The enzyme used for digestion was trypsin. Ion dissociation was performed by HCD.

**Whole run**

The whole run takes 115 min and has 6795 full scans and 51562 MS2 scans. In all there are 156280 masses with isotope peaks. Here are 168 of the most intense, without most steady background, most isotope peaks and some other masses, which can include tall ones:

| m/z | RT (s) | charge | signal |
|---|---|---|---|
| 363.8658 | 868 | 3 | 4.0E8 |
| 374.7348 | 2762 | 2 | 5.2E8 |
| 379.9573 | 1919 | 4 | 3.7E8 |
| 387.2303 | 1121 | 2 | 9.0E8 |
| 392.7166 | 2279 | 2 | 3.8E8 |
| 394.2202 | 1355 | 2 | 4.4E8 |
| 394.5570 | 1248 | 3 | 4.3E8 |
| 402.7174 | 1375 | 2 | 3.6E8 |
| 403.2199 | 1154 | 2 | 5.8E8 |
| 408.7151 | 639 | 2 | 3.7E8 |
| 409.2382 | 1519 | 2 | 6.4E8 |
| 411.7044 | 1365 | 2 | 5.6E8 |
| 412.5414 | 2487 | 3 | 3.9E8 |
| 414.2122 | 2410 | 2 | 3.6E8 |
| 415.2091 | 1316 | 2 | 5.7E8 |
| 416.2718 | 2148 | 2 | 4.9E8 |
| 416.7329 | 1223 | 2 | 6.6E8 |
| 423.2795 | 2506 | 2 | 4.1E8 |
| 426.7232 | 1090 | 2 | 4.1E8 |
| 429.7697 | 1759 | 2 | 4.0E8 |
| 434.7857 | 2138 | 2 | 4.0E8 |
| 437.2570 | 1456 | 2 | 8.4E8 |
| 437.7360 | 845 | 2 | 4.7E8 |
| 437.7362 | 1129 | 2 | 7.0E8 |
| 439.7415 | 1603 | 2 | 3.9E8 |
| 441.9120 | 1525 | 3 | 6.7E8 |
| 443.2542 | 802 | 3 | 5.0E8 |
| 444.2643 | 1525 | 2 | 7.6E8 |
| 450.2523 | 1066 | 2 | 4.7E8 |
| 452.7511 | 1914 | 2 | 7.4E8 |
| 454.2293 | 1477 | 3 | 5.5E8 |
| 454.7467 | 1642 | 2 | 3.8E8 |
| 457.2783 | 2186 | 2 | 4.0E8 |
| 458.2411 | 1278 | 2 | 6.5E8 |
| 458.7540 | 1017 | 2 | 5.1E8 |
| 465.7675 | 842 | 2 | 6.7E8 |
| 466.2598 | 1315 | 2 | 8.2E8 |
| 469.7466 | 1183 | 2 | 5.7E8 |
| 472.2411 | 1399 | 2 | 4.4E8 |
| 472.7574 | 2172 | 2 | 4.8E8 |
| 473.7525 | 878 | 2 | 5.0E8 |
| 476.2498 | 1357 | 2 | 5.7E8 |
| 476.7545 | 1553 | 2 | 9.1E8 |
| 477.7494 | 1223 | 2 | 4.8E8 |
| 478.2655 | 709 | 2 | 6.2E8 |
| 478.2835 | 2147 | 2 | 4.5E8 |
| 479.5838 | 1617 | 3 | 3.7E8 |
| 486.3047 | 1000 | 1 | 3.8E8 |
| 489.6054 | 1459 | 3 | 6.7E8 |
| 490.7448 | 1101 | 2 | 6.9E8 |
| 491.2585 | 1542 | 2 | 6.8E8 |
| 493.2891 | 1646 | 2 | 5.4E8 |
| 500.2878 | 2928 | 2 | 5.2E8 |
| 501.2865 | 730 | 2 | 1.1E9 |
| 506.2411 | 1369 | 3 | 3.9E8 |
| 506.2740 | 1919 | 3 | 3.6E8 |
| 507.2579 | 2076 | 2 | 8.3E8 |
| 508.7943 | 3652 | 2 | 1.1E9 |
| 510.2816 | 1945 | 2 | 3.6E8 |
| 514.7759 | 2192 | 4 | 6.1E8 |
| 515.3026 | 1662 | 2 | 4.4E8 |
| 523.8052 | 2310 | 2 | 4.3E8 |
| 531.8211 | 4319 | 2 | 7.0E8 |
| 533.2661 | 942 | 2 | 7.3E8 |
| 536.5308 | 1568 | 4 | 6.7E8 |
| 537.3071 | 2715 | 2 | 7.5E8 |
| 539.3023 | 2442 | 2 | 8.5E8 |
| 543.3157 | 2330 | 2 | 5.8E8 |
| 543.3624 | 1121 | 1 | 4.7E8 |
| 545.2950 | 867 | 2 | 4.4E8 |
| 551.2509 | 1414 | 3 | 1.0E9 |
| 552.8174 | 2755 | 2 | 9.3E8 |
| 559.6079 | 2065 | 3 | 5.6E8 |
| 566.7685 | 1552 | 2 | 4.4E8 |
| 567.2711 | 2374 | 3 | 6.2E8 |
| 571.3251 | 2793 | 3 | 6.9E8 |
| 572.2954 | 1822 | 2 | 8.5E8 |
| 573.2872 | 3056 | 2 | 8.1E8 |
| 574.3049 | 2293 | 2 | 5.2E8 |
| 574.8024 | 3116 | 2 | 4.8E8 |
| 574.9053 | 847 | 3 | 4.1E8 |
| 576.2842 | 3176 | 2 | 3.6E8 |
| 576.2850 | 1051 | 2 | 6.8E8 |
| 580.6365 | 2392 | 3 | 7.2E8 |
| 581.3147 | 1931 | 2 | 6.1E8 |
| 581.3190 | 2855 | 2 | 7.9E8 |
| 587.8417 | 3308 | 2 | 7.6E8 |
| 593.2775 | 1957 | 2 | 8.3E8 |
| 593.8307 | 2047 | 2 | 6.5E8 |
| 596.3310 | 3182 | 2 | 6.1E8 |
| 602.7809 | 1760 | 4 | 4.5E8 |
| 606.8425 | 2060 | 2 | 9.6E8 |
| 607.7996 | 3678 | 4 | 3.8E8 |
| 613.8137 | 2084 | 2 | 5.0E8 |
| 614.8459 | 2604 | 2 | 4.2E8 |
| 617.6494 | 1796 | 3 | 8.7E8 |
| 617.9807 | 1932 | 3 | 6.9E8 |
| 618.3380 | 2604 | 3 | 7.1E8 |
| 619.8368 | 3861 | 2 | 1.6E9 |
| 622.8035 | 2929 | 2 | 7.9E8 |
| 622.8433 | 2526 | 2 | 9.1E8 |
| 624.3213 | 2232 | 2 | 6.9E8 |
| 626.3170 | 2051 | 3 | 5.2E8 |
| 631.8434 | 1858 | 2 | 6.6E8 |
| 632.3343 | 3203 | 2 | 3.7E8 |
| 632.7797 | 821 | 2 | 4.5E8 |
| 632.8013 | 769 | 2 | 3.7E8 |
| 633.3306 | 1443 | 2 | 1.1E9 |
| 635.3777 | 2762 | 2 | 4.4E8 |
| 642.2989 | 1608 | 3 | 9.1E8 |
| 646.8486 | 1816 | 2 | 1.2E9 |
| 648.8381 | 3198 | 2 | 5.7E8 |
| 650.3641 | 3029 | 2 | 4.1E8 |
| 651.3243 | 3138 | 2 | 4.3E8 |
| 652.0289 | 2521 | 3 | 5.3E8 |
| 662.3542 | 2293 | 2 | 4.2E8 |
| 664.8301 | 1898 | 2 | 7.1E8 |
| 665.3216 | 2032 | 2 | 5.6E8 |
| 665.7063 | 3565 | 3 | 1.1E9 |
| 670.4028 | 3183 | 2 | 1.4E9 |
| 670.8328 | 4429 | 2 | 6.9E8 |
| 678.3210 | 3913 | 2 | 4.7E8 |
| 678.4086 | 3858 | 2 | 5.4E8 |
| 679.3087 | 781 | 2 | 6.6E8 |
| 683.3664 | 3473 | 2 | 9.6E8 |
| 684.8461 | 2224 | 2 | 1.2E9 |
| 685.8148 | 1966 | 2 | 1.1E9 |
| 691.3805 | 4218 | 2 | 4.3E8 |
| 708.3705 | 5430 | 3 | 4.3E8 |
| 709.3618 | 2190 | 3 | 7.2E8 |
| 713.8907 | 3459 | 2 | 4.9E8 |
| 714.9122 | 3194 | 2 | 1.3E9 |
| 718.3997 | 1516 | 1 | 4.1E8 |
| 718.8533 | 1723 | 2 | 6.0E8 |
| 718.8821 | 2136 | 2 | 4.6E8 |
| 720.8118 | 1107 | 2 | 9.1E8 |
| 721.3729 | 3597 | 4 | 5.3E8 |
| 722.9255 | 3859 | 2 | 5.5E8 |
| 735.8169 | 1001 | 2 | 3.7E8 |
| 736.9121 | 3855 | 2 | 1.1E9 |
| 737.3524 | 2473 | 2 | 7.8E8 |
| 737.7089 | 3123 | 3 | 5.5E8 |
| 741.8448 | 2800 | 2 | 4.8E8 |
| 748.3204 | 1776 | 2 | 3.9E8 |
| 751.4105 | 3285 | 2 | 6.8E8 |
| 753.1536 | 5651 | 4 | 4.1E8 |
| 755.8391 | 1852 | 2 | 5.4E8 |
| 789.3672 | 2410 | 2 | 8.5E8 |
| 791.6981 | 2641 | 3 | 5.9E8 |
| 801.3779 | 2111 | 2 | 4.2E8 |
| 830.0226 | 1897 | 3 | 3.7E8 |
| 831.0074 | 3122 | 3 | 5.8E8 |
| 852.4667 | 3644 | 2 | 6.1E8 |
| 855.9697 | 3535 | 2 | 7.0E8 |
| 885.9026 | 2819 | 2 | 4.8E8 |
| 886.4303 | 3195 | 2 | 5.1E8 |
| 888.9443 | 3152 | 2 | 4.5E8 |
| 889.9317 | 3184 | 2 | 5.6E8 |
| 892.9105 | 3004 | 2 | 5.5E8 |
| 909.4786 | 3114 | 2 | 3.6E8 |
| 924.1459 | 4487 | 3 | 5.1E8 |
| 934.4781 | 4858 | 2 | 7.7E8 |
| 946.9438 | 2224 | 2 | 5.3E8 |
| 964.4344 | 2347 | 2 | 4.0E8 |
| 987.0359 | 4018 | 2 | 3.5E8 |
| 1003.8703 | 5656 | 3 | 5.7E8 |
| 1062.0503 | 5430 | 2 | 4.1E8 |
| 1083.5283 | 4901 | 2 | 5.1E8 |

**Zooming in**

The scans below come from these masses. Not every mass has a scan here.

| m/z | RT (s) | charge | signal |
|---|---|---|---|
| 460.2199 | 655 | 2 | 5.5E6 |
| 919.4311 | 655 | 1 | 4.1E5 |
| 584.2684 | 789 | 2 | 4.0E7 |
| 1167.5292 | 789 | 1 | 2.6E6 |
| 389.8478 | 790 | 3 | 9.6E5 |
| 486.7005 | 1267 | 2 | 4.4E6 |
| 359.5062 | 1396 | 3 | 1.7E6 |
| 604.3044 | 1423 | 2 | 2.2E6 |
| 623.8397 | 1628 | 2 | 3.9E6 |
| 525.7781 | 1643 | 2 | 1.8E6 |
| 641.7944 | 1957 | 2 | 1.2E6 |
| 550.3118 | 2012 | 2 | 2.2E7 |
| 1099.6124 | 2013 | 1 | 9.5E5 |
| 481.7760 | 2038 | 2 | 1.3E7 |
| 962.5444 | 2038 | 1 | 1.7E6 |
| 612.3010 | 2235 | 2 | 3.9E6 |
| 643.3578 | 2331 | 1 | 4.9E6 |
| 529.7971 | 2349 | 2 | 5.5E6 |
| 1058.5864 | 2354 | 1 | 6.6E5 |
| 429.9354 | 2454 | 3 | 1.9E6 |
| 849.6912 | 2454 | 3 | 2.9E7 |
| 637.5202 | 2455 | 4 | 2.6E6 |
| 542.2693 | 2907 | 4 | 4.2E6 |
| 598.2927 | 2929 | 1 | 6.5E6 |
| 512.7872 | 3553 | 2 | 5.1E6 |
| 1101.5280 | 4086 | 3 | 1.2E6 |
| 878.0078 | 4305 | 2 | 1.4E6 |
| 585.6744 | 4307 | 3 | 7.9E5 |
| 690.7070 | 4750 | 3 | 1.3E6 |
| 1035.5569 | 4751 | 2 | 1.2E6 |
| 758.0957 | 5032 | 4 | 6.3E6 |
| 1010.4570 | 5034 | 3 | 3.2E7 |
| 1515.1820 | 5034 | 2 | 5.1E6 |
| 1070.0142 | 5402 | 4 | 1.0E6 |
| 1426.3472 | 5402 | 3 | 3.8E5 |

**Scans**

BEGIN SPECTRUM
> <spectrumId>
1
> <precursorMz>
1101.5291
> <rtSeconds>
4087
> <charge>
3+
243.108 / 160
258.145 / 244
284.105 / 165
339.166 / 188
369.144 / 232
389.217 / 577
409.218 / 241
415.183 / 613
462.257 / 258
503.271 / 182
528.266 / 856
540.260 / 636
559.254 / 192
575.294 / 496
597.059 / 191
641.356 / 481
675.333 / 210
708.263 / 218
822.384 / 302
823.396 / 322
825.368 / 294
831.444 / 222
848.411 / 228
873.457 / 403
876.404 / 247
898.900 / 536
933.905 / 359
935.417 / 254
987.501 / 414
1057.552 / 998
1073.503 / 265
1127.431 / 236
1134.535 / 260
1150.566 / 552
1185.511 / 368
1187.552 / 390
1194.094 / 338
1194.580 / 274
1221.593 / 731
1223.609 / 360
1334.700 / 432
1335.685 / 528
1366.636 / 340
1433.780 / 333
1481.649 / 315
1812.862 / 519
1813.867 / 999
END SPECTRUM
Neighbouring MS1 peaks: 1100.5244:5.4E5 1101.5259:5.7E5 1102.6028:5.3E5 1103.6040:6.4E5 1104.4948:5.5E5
Peptide: SLAHMPWNQSDVDENAAVLAYNGQLWNQK as its M+3 isotope, highly likely, 90%
Peak labels: 258.15 [y2-NH3]; 389.22 [y3]; 409.22 [b4]; 415.18 [internal MPW]; 540.26 [b5]; 575.29 [y4]; 823.40 [b7]; 873.46 [y7]; 933.91 [b17++]; 987.50 [y8]; 1134.54 [b10-H2O]; 1150.57 [y9]; 1221.59 [y10]; 1334.70 [y11]; 1366.64 [b12]; 1433.78 [y12]; 1481.65 [b13]

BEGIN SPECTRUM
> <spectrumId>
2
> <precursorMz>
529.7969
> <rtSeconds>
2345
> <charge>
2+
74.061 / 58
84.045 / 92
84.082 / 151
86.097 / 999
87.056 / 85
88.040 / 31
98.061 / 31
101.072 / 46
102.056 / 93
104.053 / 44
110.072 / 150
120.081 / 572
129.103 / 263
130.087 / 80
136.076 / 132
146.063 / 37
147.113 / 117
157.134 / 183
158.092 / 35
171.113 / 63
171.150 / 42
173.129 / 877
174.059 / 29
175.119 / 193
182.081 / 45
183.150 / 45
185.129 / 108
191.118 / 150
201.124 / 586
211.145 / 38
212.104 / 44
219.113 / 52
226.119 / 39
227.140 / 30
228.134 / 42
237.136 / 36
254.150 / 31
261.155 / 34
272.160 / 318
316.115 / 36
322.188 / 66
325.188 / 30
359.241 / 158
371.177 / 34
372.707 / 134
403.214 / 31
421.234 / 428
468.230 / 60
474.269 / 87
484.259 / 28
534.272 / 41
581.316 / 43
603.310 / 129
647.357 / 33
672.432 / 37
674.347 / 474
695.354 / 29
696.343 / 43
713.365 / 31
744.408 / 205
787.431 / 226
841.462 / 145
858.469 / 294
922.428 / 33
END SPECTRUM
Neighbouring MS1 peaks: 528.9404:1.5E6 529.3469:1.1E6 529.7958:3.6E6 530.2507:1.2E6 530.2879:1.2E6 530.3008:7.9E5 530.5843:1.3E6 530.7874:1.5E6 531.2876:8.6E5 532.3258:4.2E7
Peptide: SLAIAEDIAR, almost certain, 99%
Peak labels: 84.05 [E-H2O immonium]; 86.10 [L/I immonium]; 88.04 [D immonium]; 102.06 [E immonium]; 157.13 [internal LA-CO]; 158.09 [y1-NH3]; 173.13 [a2]; 175.12 [y1]; 185.13 [internal LA]; 201.12 [b2]; 254.15 [b3-H2O]; 272.16 [b3]; 316.12 [internal AED]; 359.24 [y3]; 474.27 [y4]; 603.31 [y5]; 674.35 [y6]; 787.43 [y7]; 858.47 [y8]

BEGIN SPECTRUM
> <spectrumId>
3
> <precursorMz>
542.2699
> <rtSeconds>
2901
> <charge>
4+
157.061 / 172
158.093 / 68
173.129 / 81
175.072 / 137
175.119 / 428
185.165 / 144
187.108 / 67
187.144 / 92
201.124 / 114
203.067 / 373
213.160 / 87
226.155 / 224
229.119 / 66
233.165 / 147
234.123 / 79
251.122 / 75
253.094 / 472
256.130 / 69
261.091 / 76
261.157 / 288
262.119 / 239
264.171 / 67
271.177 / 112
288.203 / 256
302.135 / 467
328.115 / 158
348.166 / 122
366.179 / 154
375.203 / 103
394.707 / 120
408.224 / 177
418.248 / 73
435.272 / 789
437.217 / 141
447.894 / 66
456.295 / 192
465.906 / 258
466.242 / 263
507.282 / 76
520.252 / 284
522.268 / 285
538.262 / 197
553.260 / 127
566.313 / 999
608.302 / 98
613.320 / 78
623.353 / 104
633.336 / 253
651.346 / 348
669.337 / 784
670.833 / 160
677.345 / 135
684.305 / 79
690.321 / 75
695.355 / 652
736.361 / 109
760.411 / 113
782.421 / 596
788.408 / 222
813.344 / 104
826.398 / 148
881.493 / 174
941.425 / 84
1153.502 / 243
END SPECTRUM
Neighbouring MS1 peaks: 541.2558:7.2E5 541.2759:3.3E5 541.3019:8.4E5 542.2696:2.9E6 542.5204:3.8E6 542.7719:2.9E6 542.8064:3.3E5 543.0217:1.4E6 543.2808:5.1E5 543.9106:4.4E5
Peptide: HDLATLHPKPDDMEMFIR, almost certain, 99%
Peak labels: 158.09 [y1-NH3]; 175.12 [y1]; 201.12 [internal DL-CO]; 226.16 [internal PK]; 229.12 [internal DL]; 253.09 [b2]; 261.09 [internal ME]; 271.18 [y2-NH3]; 288.20 [y2]; 328.12 [internal PDD]; 348.17 [b3-H2O]; 366.18 [b3]; 394.71 [b7++]; 418.25 [y3-NH3]; 435.27 [y3]; 437.22 [b4]; 507.28 [b9++]; 520.25 [b5-H2O]; 538.26 [b5]; 553.26 [internal PKPDD]; 566.31 [y4]; 613.32 [b11++]; 623.35 [a6]; 633.34 [b6-H2O]; 651.35 [b6]; 670.83 [b12++]; 677.35 [y5-H2O]; 684.31 [internal PKPDDM]; 695.36 [y5]; 736.36 [b13++]; 760.41 [a7]; 788.41 [b7]; 826.40 [y6]; 941.43 [y7]; 1153.50 [y9]

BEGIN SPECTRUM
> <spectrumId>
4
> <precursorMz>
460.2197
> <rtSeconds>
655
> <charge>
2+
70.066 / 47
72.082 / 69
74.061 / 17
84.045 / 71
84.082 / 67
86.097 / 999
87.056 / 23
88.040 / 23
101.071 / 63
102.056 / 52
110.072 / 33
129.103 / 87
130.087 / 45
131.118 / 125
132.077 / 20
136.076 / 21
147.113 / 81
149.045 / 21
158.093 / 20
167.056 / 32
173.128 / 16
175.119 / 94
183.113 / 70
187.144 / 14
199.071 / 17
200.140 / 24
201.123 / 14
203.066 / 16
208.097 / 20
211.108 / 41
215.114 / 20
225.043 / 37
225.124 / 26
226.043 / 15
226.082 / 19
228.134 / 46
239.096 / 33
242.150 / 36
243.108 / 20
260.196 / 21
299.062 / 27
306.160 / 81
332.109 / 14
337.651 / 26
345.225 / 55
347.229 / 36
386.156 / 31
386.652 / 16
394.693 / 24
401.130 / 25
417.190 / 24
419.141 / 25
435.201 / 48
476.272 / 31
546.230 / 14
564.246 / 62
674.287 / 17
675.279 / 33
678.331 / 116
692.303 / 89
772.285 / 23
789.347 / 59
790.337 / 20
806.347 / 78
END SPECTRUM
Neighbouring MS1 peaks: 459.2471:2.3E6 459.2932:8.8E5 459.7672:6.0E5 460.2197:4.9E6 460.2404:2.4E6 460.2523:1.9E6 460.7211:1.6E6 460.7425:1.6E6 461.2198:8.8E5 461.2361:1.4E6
Peptide: LNQEEMR, almost certain, 99%
Peak labels: 84.05 [E-H2O immonium]; 86.10 [L/I immonium]; 87.06 [N immonium]; 101.07 [Q immonium]; 102.06 [E immonium]; 158.09 [y1-NH3]; 175.12 [y1]; 200.14 [a2]; 211.11 [b2-NH3]; 215.11 [internal NQ-CO]; 228.13 [b2]; 243.11 [internal NQ]; 306.16 [y2]; 337.65 [y5-H2O++]; 417.19 [y3-H2O]; 435.20 [y3]; 546.23 [y4-H2O]; 564.25 [y4]; 674.29 [y5-H2O]; 675.28 [y5-NH3]; 692.30 [y5]; 806.35 [y6]

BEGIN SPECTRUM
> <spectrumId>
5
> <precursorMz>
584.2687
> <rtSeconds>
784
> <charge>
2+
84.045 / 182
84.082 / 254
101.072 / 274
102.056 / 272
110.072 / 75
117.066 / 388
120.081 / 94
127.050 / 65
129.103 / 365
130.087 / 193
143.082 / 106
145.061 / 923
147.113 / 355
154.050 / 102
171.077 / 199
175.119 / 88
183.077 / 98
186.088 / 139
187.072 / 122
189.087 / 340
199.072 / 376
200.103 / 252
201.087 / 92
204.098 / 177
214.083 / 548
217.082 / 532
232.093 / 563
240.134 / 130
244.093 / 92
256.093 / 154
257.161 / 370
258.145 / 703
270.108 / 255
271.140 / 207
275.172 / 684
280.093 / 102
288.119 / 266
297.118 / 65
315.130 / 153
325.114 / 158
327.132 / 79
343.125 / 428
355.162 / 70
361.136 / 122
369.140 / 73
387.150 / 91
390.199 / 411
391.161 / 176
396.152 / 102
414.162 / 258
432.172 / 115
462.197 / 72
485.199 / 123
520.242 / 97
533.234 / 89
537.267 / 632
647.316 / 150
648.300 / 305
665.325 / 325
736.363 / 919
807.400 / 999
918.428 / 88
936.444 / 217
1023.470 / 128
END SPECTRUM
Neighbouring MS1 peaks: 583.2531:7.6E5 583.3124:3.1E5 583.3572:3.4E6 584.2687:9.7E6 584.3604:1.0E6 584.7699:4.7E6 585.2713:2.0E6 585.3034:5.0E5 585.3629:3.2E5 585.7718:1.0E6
Peptide: SGSEAAQFDQK, almost certain, 99%
Peak labels: 84.05 [E-H2O immonium]; 84.08 [K-NH3 immonium]; 101.07 [Q immonium]; 102.06 [E immonium]; 117.07 [a2]; 120.08 [F immonium]; 127.05 [b2-H2O]; 129.10 [y1-H2O]; 130.09 [y1-NH3]; 143.08 [internal AA]; 145.06 [b2]; 147.11 [y1]; 183.08 [internal EA-H2O]; 189.09 [internal SE-CO]; 199.07 [internal SE-H2O]; 200.10 [internal AQ]; 201.09 [internal EA]; 204.10 [a3]; 214.08 [b3-H2O]; 217.08 [internal SE]; 232.09 [b3]; 244.09 [internal DQ]; 257.16 [y2-H2O]; 258.15 [y2-NH3]; 270.11 [internal SEA-H2O]; 271.14 [internal AAQ]; 275.17 [y2]; 288.12 [internal SEA]; 343.13 [b4-H2O]; 361.14 [b4]; 390.20 [y3]; 391.16 [internal QFD]; 414.16 [b5-H2O]; 432.17 [b5]; 462.20 [internal AQFD]; 485.20 [b6-H2O]; 520.24 [y4-NH3]; 537.27 [y4]; 647.32 [y5-H2O]; 648.30 [y5-NH3]; 665.33 [y5]; 736.36 [y6]; 807.40 [y7]; 918.43 [y8-H2O]; 936.44 [y8]; 1023.47 [y9]

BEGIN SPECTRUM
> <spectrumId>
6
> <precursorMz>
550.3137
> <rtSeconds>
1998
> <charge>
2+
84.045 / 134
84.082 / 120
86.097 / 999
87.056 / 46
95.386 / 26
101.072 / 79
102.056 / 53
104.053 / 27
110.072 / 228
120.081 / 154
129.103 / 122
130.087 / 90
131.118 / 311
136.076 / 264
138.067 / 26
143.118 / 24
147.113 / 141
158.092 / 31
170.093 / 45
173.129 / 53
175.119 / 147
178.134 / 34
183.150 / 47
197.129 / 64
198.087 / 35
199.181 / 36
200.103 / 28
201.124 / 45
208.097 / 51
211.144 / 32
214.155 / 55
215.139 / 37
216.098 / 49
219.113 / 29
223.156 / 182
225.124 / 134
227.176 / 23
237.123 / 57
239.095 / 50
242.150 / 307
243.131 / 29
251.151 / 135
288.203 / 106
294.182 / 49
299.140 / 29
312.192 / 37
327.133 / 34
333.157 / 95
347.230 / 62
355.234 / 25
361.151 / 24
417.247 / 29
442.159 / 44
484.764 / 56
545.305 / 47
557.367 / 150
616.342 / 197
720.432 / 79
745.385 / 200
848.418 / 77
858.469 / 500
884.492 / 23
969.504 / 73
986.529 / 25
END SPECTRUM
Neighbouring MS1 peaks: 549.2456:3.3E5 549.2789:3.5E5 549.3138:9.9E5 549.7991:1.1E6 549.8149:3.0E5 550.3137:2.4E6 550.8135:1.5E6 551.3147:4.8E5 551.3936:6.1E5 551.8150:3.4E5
Peptide: LQLEAQELR, highly likely, 90%
Peak labels: 84.05 [E-H2O immonium]; 86.10 [L/I immonium]; 101.07 [Q immonium]; 102.06 [E immonium]; 158.09 [y1-NH3]; 175.12 [y1]; 200.10 [internal AQ]; 214.16 [a2]; 225.12 [b2-NH3]; 242.15 [b2]; 288.20 [y2]; 355.23 [b3]; 417.25 [y3]; 484.76 [y8-H2O++]; 545.31 [y4]; 616.34 [y5]; 745.39 [y6]; 858.47 [y7]; 969.50 [y8-NH3]; 986.53 [y8]
Apparently also in the isolation window: GGTYYPITVK, charge 2, m/z 549.80; its peaks: 147.11 [y1]; 216.10 [b3]; 347.23 [y3]; 557.37 [y5]; 720.43 [y6]

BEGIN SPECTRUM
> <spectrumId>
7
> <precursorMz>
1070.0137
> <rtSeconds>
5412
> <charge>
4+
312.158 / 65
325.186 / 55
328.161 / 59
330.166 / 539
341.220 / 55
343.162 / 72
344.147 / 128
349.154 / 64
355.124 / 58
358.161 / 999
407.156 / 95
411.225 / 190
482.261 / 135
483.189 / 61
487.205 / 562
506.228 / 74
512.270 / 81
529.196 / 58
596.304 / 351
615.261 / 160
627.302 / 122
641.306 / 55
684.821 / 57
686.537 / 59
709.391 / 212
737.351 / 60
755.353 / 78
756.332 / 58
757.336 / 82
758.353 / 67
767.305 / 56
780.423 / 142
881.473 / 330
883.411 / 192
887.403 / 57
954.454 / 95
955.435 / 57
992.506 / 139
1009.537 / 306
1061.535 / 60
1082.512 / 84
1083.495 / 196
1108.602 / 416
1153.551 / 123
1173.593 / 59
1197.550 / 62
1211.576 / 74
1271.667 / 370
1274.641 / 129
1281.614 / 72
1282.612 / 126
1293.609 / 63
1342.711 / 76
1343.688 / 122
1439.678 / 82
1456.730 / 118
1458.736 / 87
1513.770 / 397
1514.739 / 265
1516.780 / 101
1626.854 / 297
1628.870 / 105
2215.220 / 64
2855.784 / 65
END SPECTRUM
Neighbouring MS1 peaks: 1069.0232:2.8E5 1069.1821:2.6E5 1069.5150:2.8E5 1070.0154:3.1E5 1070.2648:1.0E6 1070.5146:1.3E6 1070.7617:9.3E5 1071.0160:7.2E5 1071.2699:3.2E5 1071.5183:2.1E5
Peptide: [Acetyl]-TDVEQPVSVEDQQAQAQSYYDQVLGNAYVQTAINAYTK, highly likely, 90%
Peak labels: 325.19 [internal QPV]; 328.16 [internal QQA]; 330.17 [a3]; 341.22 [internal QVL]; 343.16 [internal DQV]; 344.15 [internal DVE]; 349.15 [internal NAY]; 358.16 [b3]; 407.16 [internal YDQ]; 411.23 [y3]; 482.26 [y4]; 487.21 [b4]; 506.23 [internal YDQV]; 512.27 [internal PVSVE]; 529.20 [internal SYYD]; 596.30 [y5]; 615.26 [b5]; 627.30 [internal PVSVED]; 709.39 [y6]; 780.42 [y7]; 881.47 [y8]; 992.51 [y9-NH3]; 1009.54 [y9]; 1108.60 [y10]; 1271.67 [y11]; 1282.61 [y23-NH3++]; 1342.71 [y12]; 1456.73 [y13]; 1513.77 [y14]; 1626.85 [y15]

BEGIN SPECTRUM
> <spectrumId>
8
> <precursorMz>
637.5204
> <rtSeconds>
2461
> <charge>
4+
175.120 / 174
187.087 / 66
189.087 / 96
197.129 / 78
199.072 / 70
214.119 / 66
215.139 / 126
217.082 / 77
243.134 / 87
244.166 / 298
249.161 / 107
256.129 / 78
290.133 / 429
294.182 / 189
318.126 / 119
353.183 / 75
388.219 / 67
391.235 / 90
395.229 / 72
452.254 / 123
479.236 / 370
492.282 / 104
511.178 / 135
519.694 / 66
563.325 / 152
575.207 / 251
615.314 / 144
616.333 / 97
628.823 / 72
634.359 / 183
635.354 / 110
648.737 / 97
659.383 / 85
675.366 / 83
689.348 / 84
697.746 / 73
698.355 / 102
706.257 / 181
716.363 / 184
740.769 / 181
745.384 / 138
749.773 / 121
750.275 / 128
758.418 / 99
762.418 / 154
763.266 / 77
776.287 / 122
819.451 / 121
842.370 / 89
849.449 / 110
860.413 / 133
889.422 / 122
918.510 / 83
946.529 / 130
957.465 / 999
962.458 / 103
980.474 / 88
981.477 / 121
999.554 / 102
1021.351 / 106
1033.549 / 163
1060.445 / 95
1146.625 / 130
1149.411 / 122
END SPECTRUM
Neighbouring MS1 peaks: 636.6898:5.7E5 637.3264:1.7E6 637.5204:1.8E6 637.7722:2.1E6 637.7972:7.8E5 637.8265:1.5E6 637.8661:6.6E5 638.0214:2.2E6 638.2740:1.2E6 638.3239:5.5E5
Peptide: [Acetyl]-SEDHHDEEQFDSAESGAAATFPK, almost certain, 99%
Peak labels: 214.12 [internal AAA]; 244.17 [y2]; 391.24 [y3]; 492.28 [y4]; 511.18 [b4]; 563.33 [y5]; 575.21 [b9++]; 634.36 [y6]; 648.74 [b10++]; 697.75 [b11-NH3++]; 706.26 [b11++]; 740.77 [b12-H2O++]; 745.38 [y8-NH3]; 749.77 [b12++]; 750.28 [b12++ M+1]; 762.42 [y8]; 763.27 [b6]; 776.29 [b13-H2O++]; 849.45 [y9]; 1021.35 [b8]; 1149.41 [b9]

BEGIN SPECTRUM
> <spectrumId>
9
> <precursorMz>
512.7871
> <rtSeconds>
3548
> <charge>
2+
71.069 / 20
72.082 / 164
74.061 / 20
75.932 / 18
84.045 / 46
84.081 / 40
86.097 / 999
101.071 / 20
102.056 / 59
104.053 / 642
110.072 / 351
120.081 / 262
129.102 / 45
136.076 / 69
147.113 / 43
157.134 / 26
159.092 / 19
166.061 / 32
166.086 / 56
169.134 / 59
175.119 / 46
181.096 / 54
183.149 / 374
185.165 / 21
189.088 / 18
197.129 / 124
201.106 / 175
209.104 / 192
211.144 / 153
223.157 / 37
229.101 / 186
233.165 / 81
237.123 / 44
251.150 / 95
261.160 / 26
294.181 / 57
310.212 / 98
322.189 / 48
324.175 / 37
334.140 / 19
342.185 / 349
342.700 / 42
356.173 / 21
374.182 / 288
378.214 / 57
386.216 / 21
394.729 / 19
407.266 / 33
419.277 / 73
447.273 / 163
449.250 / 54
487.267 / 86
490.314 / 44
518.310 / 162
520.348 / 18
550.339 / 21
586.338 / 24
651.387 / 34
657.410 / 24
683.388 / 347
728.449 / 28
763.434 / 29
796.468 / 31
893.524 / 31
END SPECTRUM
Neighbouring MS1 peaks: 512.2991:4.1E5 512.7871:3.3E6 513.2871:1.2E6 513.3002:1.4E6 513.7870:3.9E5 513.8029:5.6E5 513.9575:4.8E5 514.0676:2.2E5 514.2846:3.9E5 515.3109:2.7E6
Peptide: MPIPVIHAF, almost certain, 99%
Peak labels: 72.08 [V immonium]; 86.10 [L/I immonium]; 104.05 [M immonium]; 110.07 [H immonium]; 120.08 [F immonium]; 166.09 [y1]; 169.13 [internal PV-CO]; 183.15 [internal PI-CO]; 197.13 [internal PV]; 201.11 [a2]; 209.10 [internal HA]; 211.14 [internal PI]; 223.16 [internal IH-CO]; 229.10 [b2]; 237.12 [y2]; 251.15 [internal IH]; 310.21 [internal IPV]; 322.19 [internal IHA]; 324.18 [b3-H2O]; 342.19 [b3]; 356.17 [y3-H2O]; 374.18 [y3]; 394.73 [b7++]; 407.27 [internal PIPV]; 447.27 [internal PVIH]; 487.27 [y4]; 518.31 [internal PVIHA]; 520.35 [internal PIPVI]; 586.34 [y5]; 651.39 [b6]; 657.41 [internal PIPVIH]; 683.39 [y6]; 796.47 [y7]; 893.52 [y8]

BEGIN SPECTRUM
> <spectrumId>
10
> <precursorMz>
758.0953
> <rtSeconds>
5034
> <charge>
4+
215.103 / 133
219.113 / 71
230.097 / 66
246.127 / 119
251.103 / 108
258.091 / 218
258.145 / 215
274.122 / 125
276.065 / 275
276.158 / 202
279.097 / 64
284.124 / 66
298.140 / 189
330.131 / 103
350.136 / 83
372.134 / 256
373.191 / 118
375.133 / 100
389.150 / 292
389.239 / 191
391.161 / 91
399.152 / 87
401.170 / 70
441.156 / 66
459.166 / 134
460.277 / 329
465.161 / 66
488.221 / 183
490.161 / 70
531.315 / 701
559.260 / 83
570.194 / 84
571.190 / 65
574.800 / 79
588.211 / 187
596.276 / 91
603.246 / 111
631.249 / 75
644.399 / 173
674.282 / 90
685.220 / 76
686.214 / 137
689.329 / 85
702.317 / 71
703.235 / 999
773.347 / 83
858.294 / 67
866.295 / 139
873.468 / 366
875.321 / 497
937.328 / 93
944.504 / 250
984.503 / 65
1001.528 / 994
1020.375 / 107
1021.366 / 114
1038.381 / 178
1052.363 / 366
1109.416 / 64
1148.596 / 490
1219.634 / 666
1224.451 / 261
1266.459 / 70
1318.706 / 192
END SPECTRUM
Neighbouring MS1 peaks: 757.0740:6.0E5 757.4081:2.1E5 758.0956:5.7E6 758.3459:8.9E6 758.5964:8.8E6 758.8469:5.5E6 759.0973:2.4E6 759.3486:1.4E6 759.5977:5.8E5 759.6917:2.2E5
Peptide: TAPC[Carbamidomethyl]NSEDYADVDC[Carbamidomethyl]LVAFGADNIAAIEK, almost certain, 99%
Peak labels: 215.10 [internal DV]; 219.11 [internal AF]; 230.10 [internal PC[Carbamidomethyl]-CO]; 246.13 [internal C[Carbamidomethyl]L-CO]; 251.10 [internal DY-CO]; 258.09 [internal PC[Carbamidomethyl]]; 258.15 [y2-H2O]; 274.12 [internal C[Carbamidomethyl]L]; 276.07 [internal DC[Carbamidomethyl]]; 276.16 [y2]; 279.10 [internal DY]; 330.13 [internal DVD]; 350.14 [internal DYA]; 372.13 [internal PC[Carbamidomethyl]N]; 373.19 [internal C[Carbamidomethyl]LV]; 375.13 [internal VDC[Carbamidomethyl]]; 389.15 [internal DC[Carbamidomethyl]L]; 389.24 [y3]; 391.16 [internal FGAD]; 401.17 [internal ADVD]; 459.17 [internal PC[Carbamidomethyl]NS]; 460.28 [y4]; 465.16 [internal DYAD]; 488.22 [internal VDC[Carbamidomethyl]L]; 490.16 [internal DVDC[Carbamidomethyl]]; 531.32 [y5]; 574.80 [y11++]; 588.21 [internal PC[Carbamidomethyl]NSE]; 631.25 [b6]; 644.40 [y6]; 703.24 [internal PC[Carbamidomethyl]NSED]; 858.29 [b8-NH3]; 873.47 [y8]; 875.32 [b8]; 944.50 [y9]; 984.50 [y10-NH3]; 1001.53 [y10]; 1020.38 [b9-H2O]; 1021.37 [b9-NH3]; 1038.38 [b9]; 1109.42 [b10]; 1148.60 [y11]; 1219.63 [y12]; 1224.45 [b11]; 1318.71 [y13]

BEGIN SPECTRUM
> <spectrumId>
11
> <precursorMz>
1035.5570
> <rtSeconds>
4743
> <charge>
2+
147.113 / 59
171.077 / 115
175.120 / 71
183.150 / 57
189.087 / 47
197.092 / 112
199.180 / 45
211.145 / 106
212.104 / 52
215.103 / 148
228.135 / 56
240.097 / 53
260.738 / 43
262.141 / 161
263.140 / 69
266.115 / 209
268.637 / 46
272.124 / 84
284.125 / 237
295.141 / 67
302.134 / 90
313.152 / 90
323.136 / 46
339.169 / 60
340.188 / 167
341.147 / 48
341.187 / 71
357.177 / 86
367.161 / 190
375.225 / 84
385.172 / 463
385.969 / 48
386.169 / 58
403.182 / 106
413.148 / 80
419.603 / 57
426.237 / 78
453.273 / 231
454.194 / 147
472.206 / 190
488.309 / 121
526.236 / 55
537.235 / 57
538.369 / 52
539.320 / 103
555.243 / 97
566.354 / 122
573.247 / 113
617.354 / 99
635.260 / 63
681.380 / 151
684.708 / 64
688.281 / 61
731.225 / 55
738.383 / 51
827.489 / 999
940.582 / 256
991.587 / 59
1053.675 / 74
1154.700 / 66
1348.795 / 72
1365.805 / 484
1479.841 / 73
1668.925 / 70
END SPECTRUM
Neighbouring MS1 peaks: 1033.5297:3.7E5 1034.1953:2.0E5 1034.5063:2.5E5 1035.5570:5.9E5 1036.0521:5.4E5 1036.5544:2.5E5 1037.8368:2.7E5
Peptide: [Acetyl]-ATSTSTNPNTLLPLELIDK, almost certain, 99%
Peak labels: 147.11 [y1]; 171.08 [internal TS-H2O]; 183.15 [internal LP-CO]; 189.09 [internal TS]; 197.09 [b2-H2O]; 211.15 [internal LP]; 212.10 [internal NP]; 215.10 [b2]; 262.14 [y2]; 284.13 [b3-H2O]; 295.14 [internal TNP-H2O]; 302.13 [b3]; 313.15 [internal TNP]; 340.19 [internal PLE]; 375.23 [y3]; 385.17 [b4-H2O]; 403.18 [b4]; 426.24 [internal PNTL]; 453.27 [internal LPLE]; 472.21 [b5-H2O]; 488.31 [y4]; 539.32 [internal PNTLL]; 566.35 [internal PLELI]; 573.25 [b6-H2O]; 617.35 [y5]; 681.38 [internal PLELID]; 688.28 [b7-NH3]; 827.49 [y7]; 940.58 [y8]; 1154.70 [y10]; 1365.81 [y12]; 1479.84 [y13]

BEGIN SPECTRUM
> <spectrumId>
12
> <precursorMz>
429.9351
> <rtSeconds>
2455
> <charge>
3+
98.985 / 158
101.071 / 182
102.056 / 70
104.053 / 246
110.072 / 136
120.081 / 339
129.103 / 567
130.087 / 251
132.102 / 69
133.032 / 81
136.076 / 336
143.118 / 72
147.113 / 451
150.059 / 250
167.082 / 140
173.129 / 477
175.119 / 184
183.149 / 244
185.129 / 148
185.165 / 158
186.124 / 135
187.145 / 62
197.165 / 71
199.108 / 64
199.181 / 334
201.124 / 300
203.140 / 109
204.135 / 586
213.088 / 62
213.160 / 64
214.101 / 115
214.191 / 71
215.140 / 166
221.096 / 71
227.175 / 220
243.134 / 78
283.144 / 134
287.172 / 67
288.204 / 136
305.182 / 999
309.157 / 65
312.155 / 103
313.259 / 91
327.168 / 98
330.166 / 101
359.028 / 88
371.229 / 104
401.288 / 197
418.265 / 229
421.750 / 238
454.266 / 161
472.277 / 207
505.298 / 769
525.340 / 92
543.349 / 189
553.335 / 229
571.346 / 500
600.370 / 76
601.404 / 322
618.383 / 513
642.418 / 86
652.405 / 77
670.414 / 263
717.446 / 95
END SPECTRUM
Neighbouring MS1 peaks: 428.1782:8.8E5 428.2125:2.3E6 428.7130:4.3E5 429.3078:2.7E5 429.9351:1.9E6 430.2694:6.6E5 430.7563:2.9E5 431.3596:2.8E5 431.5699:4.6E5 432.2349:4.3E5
Peptide: KIETVVLSITGK, almost certain, 99%
Peak labels: 102.06 [E immonium]; 129.10 [y1-H2O]; 130.09 [y1-NH3]; 147.11 [y1]; 185.17 [internal VL-CO]; 186.12 [y2-H2O]; 187.15 [internal IT-CO]; 201.12 [y4-NH3++]; 204.14 [y2]; 213.16 [internal VL]; 214.19 [a2]; 215.14 [internal IT]; 243.13 [internal IE]; 287.17 [y3-H2O]; 305.18 [y3]; 312.16 [internal ETV-H2O]; 330.17 [internal ETV]; 371.23 [b3]; 418.27 [y4]; 454.27 [b4-H2O]; 472.28 [b4]; 505.30 [y5]; 543.35 [a5]; 553.34 [b5-H2O]; 571.35 [b5]; 600.37 [y6-H2O]; 618.38 [y6]; 642.42 [a6]; 652.41 [b6-H2O]; 670.41 [b6]; 717.45 [y7]

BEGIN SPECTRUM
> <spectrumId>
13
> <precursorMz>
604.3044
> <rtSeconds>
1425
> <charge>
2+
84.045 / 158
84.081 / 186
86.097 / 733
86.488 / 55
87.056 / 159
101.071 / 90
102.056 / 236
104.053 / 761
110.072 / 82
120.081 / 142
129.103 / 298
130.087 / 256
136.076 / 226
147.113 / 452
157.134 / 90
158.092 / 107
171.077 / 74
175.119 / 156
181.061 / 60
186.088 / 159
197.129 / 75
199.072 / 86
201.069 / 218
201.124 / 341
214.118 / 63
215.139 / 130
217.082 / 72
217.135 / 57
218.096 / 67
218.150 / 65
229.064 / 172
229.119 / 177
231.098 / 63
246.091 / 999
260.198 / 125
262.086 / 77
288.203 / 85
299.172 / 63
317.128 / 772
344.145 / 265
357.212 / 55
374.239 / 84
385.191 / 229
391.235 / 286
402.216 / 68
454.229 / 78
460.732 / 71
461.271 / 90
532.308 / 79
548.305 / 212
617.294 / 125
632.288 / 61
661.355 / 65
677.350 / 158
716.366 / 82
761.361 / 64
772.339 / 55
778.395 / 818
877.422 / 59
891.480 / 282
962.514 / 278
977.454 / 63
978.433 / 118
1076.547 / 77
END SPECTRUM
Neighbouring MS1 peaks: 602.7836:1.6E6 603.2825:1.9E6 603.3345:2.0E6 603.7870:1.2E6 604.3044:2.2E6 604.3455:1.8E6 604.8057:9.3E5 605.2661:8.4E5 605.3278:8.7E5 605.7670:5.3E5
Peptide: MNAITESSNLK, almost certain, 99%
Peak labels: 84.05 [E-H2O immonium]; 84.08 [K-NH3 immonium]; 86.10 [L/I immonium]; 87.06 [N immonium]; 102.06 [E immonium]; 104.05 [M immonium]; 129.10 [y1-H2O]; 130.09 [y1-NH3]; 147.11 [y1]; 158.09 [internal NA-CO]; 186.09 [internal NA]; 197.13 [internal IT-H2O]; 199.07 [internal ES-H2O]; 215.14 [internal IT]; 217.08 [internal ES]; 218.10 [a2]; 229.06 [b2-NH3]; 231.10 [internal TE]; 246.09 [b2]; 260.20 [y2]; 299.17 [internal NAI]; 317.13 [b3]; 357.21 [y3-NH3]; 374.24 [y3]; 461.27 [y4]; 548.31 [y5]; 677.35 [y6]; 761.36 [y7-NH3]; 778.40 [y7]; 891.48 [y8]; 962.51 [y9]

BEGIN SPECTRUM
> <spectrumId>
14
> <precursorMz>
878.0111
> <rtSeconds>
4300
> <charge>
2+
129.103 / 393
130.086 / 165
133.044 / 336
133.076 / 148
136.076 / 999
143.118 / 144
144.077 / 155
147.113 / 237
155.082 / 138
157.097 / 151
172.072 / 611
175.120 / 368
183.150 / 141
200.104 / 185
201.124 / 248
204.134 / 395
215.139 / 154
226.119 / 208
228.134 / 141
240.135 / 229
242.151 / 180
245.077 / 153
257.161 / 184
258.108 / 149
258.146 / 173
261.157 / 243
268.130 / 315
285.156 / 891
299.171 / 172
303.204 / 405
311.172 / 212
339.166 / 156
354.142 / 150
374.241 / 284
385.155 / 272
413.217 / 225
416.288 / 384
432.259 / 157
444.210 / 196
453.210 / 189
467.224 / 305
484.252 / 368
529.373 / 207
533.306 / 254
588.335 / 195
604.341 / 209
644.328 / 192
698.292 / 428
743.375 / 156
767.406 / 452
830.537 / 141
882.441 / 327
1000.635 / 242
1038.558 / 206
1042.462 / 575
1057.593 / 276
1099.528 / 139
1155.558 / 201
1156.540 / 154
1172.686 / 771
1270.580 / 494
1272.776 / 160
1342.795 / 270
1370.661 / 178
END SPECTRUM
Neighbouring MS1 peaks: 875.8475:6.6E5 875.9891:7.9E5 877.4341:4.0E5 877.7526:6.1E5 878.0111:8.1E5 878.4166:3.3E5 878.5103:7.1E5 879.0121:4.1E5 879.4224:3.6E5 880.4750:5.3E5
Peptide: NGIQAVGDGLTSLIIVGK, almost certain, 99%
Peak labels: 129.10 [y1-H2O]; 130.09 [y1-NH3]; 144.08 [a2]; 147.11 [y1]; 172.07 [b2]; 204.13 [y2]; 228.13 [internal AVG]; 257.16 [a3]; 268.13 [b3-NH3]; 285.16 [b3]; 299.17 [internal GIQ]; 303.20 [y3]; 413.22 [b4]; 416.29 [y4]; 467.22 [b5-NH3]; 484.25 [b5]; 529.37 [y5]; 830.54 [y8]; 1000.64 [y10]; 1172.69 [y12]; 1342.80 [y14]

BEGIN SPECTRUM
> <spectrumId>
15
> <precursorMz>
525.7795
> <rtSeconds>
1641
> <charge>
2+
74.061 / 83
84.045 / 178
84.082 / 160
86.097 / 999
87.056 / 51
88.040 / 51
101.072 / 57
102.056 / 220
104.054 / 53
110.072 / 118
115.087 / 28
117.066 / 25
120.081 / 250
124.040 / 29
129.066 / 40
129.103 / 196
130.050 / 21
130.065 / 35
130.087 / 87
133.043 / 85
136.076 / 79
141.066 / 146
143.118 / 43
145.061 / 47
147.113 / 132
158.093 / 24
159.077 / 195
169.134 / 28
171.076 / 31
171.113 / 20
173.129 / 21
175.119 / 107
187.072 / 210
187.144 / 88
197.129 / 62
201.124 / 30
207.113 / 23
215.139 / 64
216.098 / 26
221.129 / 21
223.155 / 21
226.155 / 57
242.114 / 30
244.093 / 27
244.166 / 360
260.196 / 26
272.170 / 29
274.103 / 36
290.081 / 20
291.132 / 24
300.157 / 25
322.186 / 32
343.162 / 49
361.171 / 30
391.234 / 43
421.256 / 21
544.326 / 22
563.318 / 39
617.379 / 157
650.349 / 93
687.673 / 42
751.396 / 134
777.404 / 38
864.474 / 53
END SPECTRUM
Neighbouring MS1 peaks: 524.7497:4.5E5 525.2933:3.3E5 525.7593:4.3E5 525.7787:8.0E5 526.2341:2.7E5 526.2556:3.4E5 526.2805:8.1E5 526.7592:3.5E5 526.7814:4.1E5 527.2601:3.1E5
Peptide: GEITSTAFPK, almost certain, 99%
Peak labels: 74.06 [T immonium]; 84.05 [E-H2O immonium]; 84.08 [K-NH3 immonium]; 86.10 [L/I immonium]; 102.06 [E immonium]; 120.08 [F immonium]; 129.10 [y1-H2O]; 130.09 [y1-NH3]; 147.11 [y1]; 159.08 [a2]; 187.07 [b2]; 187.14 [internal IT-CO]; 197.13 [internal IT-H2O]; 215.14 [internal IT]; 226.16 [y2-H2O]; 244.17 [y2]; 300.16 [b3]; 361.17 [internal TSTA]; 391.23 [y3]; 563.32 [y5]; 650.35 [y6]; 751.40 [y7]; 864.47 [y8]

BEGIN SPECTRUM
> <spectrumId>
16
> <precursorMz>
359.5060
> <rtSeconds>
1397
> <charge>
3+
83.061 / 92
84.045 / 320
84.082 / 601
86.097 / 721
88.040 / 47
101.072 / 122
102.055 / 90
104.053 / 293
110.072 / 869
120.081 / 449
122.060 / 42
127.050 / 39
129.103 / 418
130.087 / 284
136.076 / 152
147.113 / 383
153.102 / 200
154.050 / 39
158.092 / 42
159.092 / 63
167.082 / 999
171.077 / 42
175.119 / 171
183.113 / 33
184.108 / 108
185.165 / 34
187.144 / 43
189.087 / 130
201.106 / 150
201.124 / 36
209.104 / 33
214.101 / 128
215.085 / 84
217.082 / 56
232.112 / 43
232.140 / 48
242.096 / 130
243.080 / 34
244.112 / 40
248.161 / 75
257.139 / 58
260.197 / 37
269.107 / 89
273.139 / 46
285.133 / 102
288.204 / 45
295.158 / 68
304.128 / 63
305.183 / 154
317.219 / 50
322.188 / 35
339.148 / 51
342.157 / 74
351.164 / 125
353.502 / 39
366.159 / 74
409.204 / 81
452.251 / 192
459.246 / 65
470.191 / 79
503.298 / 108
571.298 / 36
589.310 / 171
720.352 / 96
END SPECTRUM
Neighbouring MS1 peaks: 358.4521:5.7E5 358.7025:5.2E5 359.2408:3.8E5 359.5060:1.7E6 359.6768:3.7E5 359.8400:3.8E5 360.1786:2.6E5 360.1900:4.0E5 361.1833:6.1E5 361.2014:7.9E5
Peptide: QMPMHFGTK, almost certain, 99%
Peak labels: 84.05 [Q-NH3 immonium]; 84.08 [K-NH3 immonium]; 101.07 [a1]; 104.05 [M immonium]; 110.07 [H immonium]; 120.08 [F immonium]; 129.10 [y1-H2O]; 130.09 [y1-NH3]; 147.11 [y1]; 232.11 [a2]; 242.10 [b2-H2O]; 243.08 [b2-NH3]; 248.16 [y2]; 273.14 [y7+++]; 295.16 [y5++]; 304.13 [b5-H2O++]; 305.18 [y3]; 339.15 [b3-H2O]; 342.16 [internal HFG]; 353.50 [precursor-H2O+++]; 366.16 [internal PMH]; 409.20 [y7++]; 452.25 [y4]; 470.19 [b4-H2O]; 571.30 [y5-H2O]; 589.31 [y5]; 720.35 [y6]

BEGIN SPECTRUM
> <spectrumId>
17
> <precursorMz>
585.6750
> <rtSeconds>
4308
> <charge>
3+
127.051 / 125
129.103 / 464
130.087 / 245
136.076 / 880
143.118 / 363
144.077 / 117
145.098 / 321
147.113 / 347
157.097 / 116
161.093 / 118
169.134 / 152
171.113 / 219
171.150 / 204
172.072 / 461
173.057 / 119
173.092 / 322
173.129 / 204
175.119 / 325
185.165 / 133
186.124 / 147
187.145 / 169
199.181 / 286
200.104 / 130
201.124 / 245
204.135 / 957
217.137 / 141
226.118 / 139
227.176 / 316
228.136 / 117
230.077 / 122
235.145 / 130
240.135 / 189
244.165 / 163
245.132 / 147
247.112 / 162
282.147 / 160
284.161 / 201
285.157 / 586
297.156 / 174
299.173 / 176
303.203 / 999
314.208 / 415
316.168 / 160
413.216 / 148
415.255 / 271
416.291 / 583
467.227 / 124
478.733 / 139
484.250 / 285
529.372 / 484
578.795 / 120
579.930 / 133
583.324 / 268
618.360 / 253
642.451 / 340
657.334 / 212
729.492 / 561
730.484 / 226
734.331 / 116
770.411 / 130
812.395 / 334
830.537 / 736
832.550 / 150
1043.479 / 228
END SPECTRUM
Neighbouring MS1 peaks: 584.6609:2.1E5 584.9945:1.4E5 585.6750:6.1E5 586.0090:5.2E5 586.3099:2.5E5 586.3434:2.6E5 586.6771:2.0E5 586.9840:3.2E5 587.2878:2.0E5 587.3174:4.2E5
Same neutral mass as scan 14, at another charge and at about the same time. The peaks in common include scan 14's b4, b5, y1, y2, y3, y4, y5 and y8.
Peptide: NGIQAVGDGLTSLIIVGK, almost certain, 99%
Peak labels: 129.10 [y1-H2O]; 130.09 [y1-NH3]; 143.12 [internal GI-CO]; 144.08 [a2]; 147.11 [y1]; 157.10 [internal VG]; 171.11 [internal GI]; 172.07 [b2]; 173.06 [internal GD]; 173.13 [internal SL-CO]; 186.12 [y2-H2O]; 199.18 [internal LI-CO]; 200.10 [internal QA]; 201.12 [internal SL]; 204.14 [y2]; 227.18 [internal LI]; 228.14 [internal AVG]; 230.08 [internal GDG]; 285.16 [b3]; 299.17 [internal GIQ]; 303.20 [y3]; 314.21 [internal SLI]; 413.22 [b4]; 415.26 [internal LTSL]; 416.29 [y4]; 467.23 [b5-NH3]; 484.25 [b5]; 529.37 [y5]; 583.32 [b6]; 642.45 [y6]; 729.49 [y7]; 812.40 [b9]; 830.54 [y8]

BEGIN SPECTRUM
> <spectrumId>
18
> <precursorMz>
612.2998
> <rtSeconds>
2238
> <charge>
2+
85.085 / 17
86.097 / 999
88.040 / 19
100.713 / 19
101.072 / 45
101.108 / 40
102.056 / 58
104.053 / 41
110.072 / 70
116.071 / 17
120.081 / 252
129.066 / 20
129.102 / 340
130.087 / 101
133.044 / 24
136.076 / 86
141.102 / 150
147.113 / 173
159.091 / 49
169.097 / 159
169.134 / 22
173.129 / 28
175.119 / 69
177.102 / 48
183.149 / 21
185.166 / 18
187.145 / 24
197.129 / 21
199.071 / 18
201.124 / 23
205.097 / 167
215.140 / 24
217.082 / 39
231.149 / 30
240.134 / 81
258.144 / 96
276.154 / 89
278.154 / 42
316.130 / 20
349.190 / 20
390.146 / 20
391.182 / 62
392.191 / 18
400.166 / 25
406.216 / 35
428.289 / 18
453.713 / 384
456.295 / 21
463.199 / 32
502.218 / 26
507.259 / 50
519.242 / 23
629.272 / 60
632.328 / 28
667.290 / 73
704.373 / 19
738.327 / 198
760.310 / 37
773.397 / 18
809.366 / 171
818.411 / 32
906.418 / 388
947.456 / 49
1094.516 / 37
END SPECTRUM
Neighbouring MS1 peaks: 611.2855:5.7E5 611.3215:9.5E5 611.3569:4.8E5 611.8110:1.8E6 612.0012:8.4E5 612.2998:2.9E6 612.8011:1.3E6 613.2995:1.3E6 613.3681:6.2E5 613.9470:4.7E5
Peptide: FGIPAAC[Carbamidomethyl]TGAMK, almost certain, 99%
Peak labels: 86.10 [L/I immonium]; 101.07 [internal GA-CO]; 101.11 [K immonium]; 104.05 [M immonium]; 120.08 [F immonium]; 129.07 [internal GA]; 129.10 [y1-H2O]; 130.09 [y1-NH3]; 133.04 [C(cam) immonium]; 141.10 [internal PA-CO]; 147.11 [y1]; 169.10 [internal PA]; 177.10 [a2]; 205.10 [b2]; 240.13 [internal PAA]; 278.15 [y2]; 349.19 [y3]; 390.15 [internal AC[Carbamidomethyl]TG]; 400.17 [internal PAAC[Carbamidomethyl]]; 406.22 [y4]; 453.71 [y9++]; 507.26 [y5]; 667.29 [y6]; 738.33 [y7]; 809.37 [y8]; 906.42 [y9]

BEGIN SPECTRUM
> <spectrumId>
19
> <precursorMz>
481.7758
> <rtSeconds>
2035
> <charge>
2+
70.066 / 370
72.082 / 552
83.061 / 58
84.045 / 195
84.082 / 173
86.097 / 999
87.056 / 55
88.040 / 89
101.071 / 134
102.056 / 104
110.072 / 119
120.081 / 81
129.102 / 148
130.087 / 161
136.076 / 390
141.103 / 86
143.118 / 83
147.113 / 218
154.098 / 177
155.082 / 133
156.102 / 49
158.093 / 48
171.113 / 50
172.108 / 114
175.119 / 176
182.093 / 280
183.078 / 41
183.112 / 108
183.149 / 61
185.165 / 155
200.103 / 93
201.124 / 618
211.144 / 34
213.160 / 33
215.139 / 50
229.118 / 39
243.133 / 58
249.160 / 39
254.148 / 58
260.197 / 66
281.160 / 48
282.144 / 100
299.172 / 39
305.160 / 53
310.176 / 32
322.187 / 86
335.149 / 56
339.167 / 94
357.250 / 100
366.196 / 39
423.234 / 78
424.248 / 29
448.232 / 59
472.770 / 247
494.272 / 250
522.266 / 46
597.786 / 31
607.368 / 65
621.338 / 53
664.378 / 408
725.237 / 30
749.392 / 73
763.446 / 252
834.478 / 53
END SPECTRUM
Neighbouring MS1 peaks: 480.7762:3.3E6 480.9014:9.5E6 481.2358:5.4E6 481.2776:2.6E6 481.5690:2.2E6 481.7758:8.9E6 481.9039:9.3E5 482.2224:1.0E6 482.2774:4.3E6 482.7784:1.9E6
Peptide: QAVGLATFR, almost certain, 99%
Peak labels: 72.08 [V immonium]; 84.05 [Q-NH3 immonium]; 86.10 [L/I immonium]; 101.07 [a1]; 120.08 [F immonium]; 143.12 [internal AV-CO]; 158.09 [y1-NH3]; 171.11 [internal AV]; 172.11 [a2]; 175.12 [y1]; 182.09 [b2-H2O]; 183.08 [b2-NH3]; 200.10 [b2]; 281.16 [b3-H2O]; 282.14 [b3-NH3]; 299.17 [b3]; 305.16 [y2-NH3]; 322.19 [y2]; 339.17 [b4-NH3]; 423.23 [y3]; 472.77 [precursor-H2O++]; 494.27 [y4]; 664.38 [y6]; 763.45 [y7]; 834.48 [y8]

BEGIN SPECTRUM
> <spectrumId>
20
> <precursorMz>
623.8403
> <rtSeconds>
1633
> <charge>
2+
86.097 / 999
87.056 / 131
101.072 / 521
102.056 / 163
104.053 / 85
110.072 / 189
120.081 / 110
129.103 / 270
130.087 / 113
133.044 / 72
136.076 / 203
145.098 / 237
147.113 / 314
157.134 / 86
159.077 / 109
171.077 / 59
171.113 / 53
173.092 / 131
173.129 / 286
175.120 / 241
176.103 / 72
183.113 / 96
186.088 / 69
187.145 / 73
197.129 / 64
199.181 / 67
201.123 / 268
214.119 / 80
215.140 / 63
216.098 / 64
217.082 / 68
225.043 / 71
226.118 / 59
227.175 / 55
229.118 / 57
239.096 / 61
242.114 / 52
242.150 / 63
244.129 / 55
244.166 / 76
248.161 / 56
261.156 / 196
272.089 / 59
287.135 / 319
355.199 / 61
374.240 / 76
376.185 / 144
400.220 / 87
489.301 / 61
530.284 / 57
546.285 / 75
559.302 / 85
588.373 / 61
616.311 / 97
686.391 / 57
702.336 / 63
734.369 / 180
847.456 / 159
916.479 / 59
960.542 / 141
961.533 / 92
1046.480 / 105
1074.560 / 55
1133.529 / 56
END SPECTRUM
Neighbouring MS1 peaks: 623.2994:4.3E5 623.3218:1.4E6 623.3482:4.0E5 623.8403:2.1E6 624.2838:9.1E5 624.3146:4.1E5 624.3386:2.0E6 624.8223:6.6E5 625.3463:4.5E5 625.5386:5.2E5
Peptide: TGQLLSTAVDNK, almost certain, 99%
Peak labels: 86.10 [L/I immonium]; 87.06 [N immonium]; 101.07 [Q immonium]; 129.10 [y1-H2O]; 130.09 [y1-NH3]; 147.11 [y1]; 159.08 [b2]; 244.13 [y2-NH3]; 261.16 [y2]; 287.14 [b3]; 376.19 [y3]; 400.22 [b4]; 546.29 [y5]; 734.37 [y7]; 847.46 [y8]; 960.54 [y9]

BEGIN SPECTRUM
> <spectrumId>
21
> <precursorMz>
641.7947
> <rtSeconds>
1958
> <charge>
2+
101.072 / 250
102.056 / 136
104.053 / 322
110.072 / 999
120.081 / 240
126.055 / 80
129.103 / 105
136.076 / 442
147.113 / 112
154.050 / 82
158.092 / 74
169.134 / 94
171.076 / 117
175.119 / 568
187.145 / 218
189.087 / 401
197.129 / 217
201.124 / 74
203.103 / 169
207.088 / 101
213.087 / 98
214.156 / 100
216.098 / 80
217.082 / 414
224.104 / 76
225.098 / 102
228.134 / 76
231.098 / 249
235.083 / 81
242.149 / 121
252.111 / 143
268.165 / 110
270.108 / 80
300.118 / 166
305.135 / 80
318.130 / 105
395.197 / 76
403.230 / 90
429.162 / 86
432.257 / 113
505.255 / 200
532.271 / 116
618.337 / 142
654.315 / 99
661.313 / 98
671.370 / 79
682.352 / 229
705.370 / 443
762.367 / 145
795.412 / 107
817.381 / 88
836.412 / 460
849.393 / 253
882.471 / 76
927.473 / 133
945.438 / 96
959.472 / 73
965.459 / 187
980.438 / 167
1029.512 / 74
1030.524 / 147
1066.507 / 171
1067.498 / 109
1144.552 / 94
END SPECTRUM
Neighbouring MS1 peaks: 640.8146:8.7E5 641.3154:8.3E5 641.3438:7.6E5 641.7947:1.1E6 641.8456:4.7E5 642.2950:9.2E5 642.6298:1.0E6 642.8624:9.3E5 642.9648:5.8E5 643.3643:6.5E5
Peptide: SETEMSLMQAR, almost certain, 99%
Peak labels: 101.07 [Q immonium]; 102.06 [E immonium]; 104.05 [M immonium]; 158.09 [y1-NH3]; 175.12 [y1]; 189.09 [a2]; 217.08 [b2]; 300.12 [b3-H2O]; 318.13 [b3]; 429.16 [b4-H2O]; 505.26 [y4]; 618.34 [y5]; 705.37 [y6]; 836.41 [y7]; 965.46 [y8]; 1066.51 [y9]

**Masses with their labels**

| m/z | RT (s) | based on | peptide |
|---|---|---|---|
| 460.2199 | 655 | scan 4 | LNQEEMR |
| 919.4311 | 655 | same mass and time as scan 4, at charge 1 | LNQEEMR |
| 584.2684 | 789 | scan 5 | SGSEAAQFDQK |
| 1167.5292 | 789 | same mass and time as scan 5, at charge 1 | SGSEAAQFDQK |
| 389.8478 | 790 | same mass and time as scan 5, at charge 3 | SGSEAAQFDQK |
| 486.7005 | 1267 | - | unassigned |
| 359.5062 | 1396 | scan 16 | QMPMHFGTK |
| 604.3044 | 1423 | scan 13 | MNAITESSNLK |
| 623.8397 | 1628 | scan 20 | TGQLLSTAVDNK |
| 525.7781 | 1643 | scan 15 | GEITSTAFPK |
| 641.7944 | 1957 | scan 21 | SETEMSLMQAR |
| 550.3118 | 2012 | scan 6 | LQLEAQELR |
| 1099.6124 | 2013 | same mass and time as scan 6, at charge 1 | LQLEAQELR |
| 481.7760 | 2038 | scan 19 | QAVGLATFR |
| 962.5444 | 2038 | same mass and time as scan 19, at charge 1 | QAVGLATFR |
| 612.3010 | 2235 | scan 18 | FGIPAAC[Carbamidomethyl]TGAMK |
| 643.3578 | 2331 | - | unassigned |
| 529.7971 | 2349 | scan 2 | SLAIAEDIAR |
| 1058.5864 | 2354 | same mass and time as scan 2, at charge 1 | SLAIAEDIAR |
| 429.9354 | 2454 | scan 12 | KIETVVLSITGK |
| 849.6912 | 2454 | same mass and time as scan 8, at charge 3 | [Acetyl]-SEDHHDEEQFDSAESGAAATFPK |
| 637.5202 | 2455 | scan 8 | [Acetyl]-SEDHHDEEQFDSAESGAAATFPK |
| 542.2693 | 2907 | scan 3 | HDLATLHPKPDDMEMFIR |
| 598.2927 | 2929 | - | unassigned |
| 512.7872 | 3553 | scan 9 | MPIPVIHAF |
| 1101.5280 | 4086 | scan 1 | SLAHMPWNQSDVDENAAVLAYNGQLWNQK as its M+3 isotope |
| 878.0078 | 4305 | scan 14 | NGIQAVGDGLTSLIIVGK |
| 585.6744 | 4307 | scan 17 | NGIQAVGDGLTSLIIVGK |
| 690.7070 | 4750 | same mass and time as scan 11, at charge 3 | [Acetyl]-ATSTSTNPNTLLPLELIDK |
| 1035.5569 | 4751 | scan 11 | [Acetyl]-ATSTSTNPNTLLPLELIDK |
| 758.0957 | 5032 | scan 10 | TAPC[Carbamidomethyl]NSEDYADVDC[Carbamidomethyl]LVAFGADNIAAIEK |
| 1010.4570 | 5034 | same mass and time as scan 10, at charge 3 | TAPC[Carbamidomethyl]NSEDYADVDC[Carbamidomethyl]LVAFGADNIAAIEK |
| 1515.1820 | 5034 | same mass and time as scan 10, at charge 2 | TAPC[Carbamidomethyl]NSEDYADVDC[Carbamidomethyl]LVAFGADNIAAIEK |
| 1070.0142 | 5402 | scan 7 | [Acetyl]-TDVEQPVSVEDQQAQAQSYYDQVLGNAYVQTAINAYTK |
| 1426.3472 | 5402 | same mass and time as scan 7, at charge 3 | [Acetyl]-TDVEQPVSVEDQQAQAQSYYDQVLGNAYVQTAINAYTK |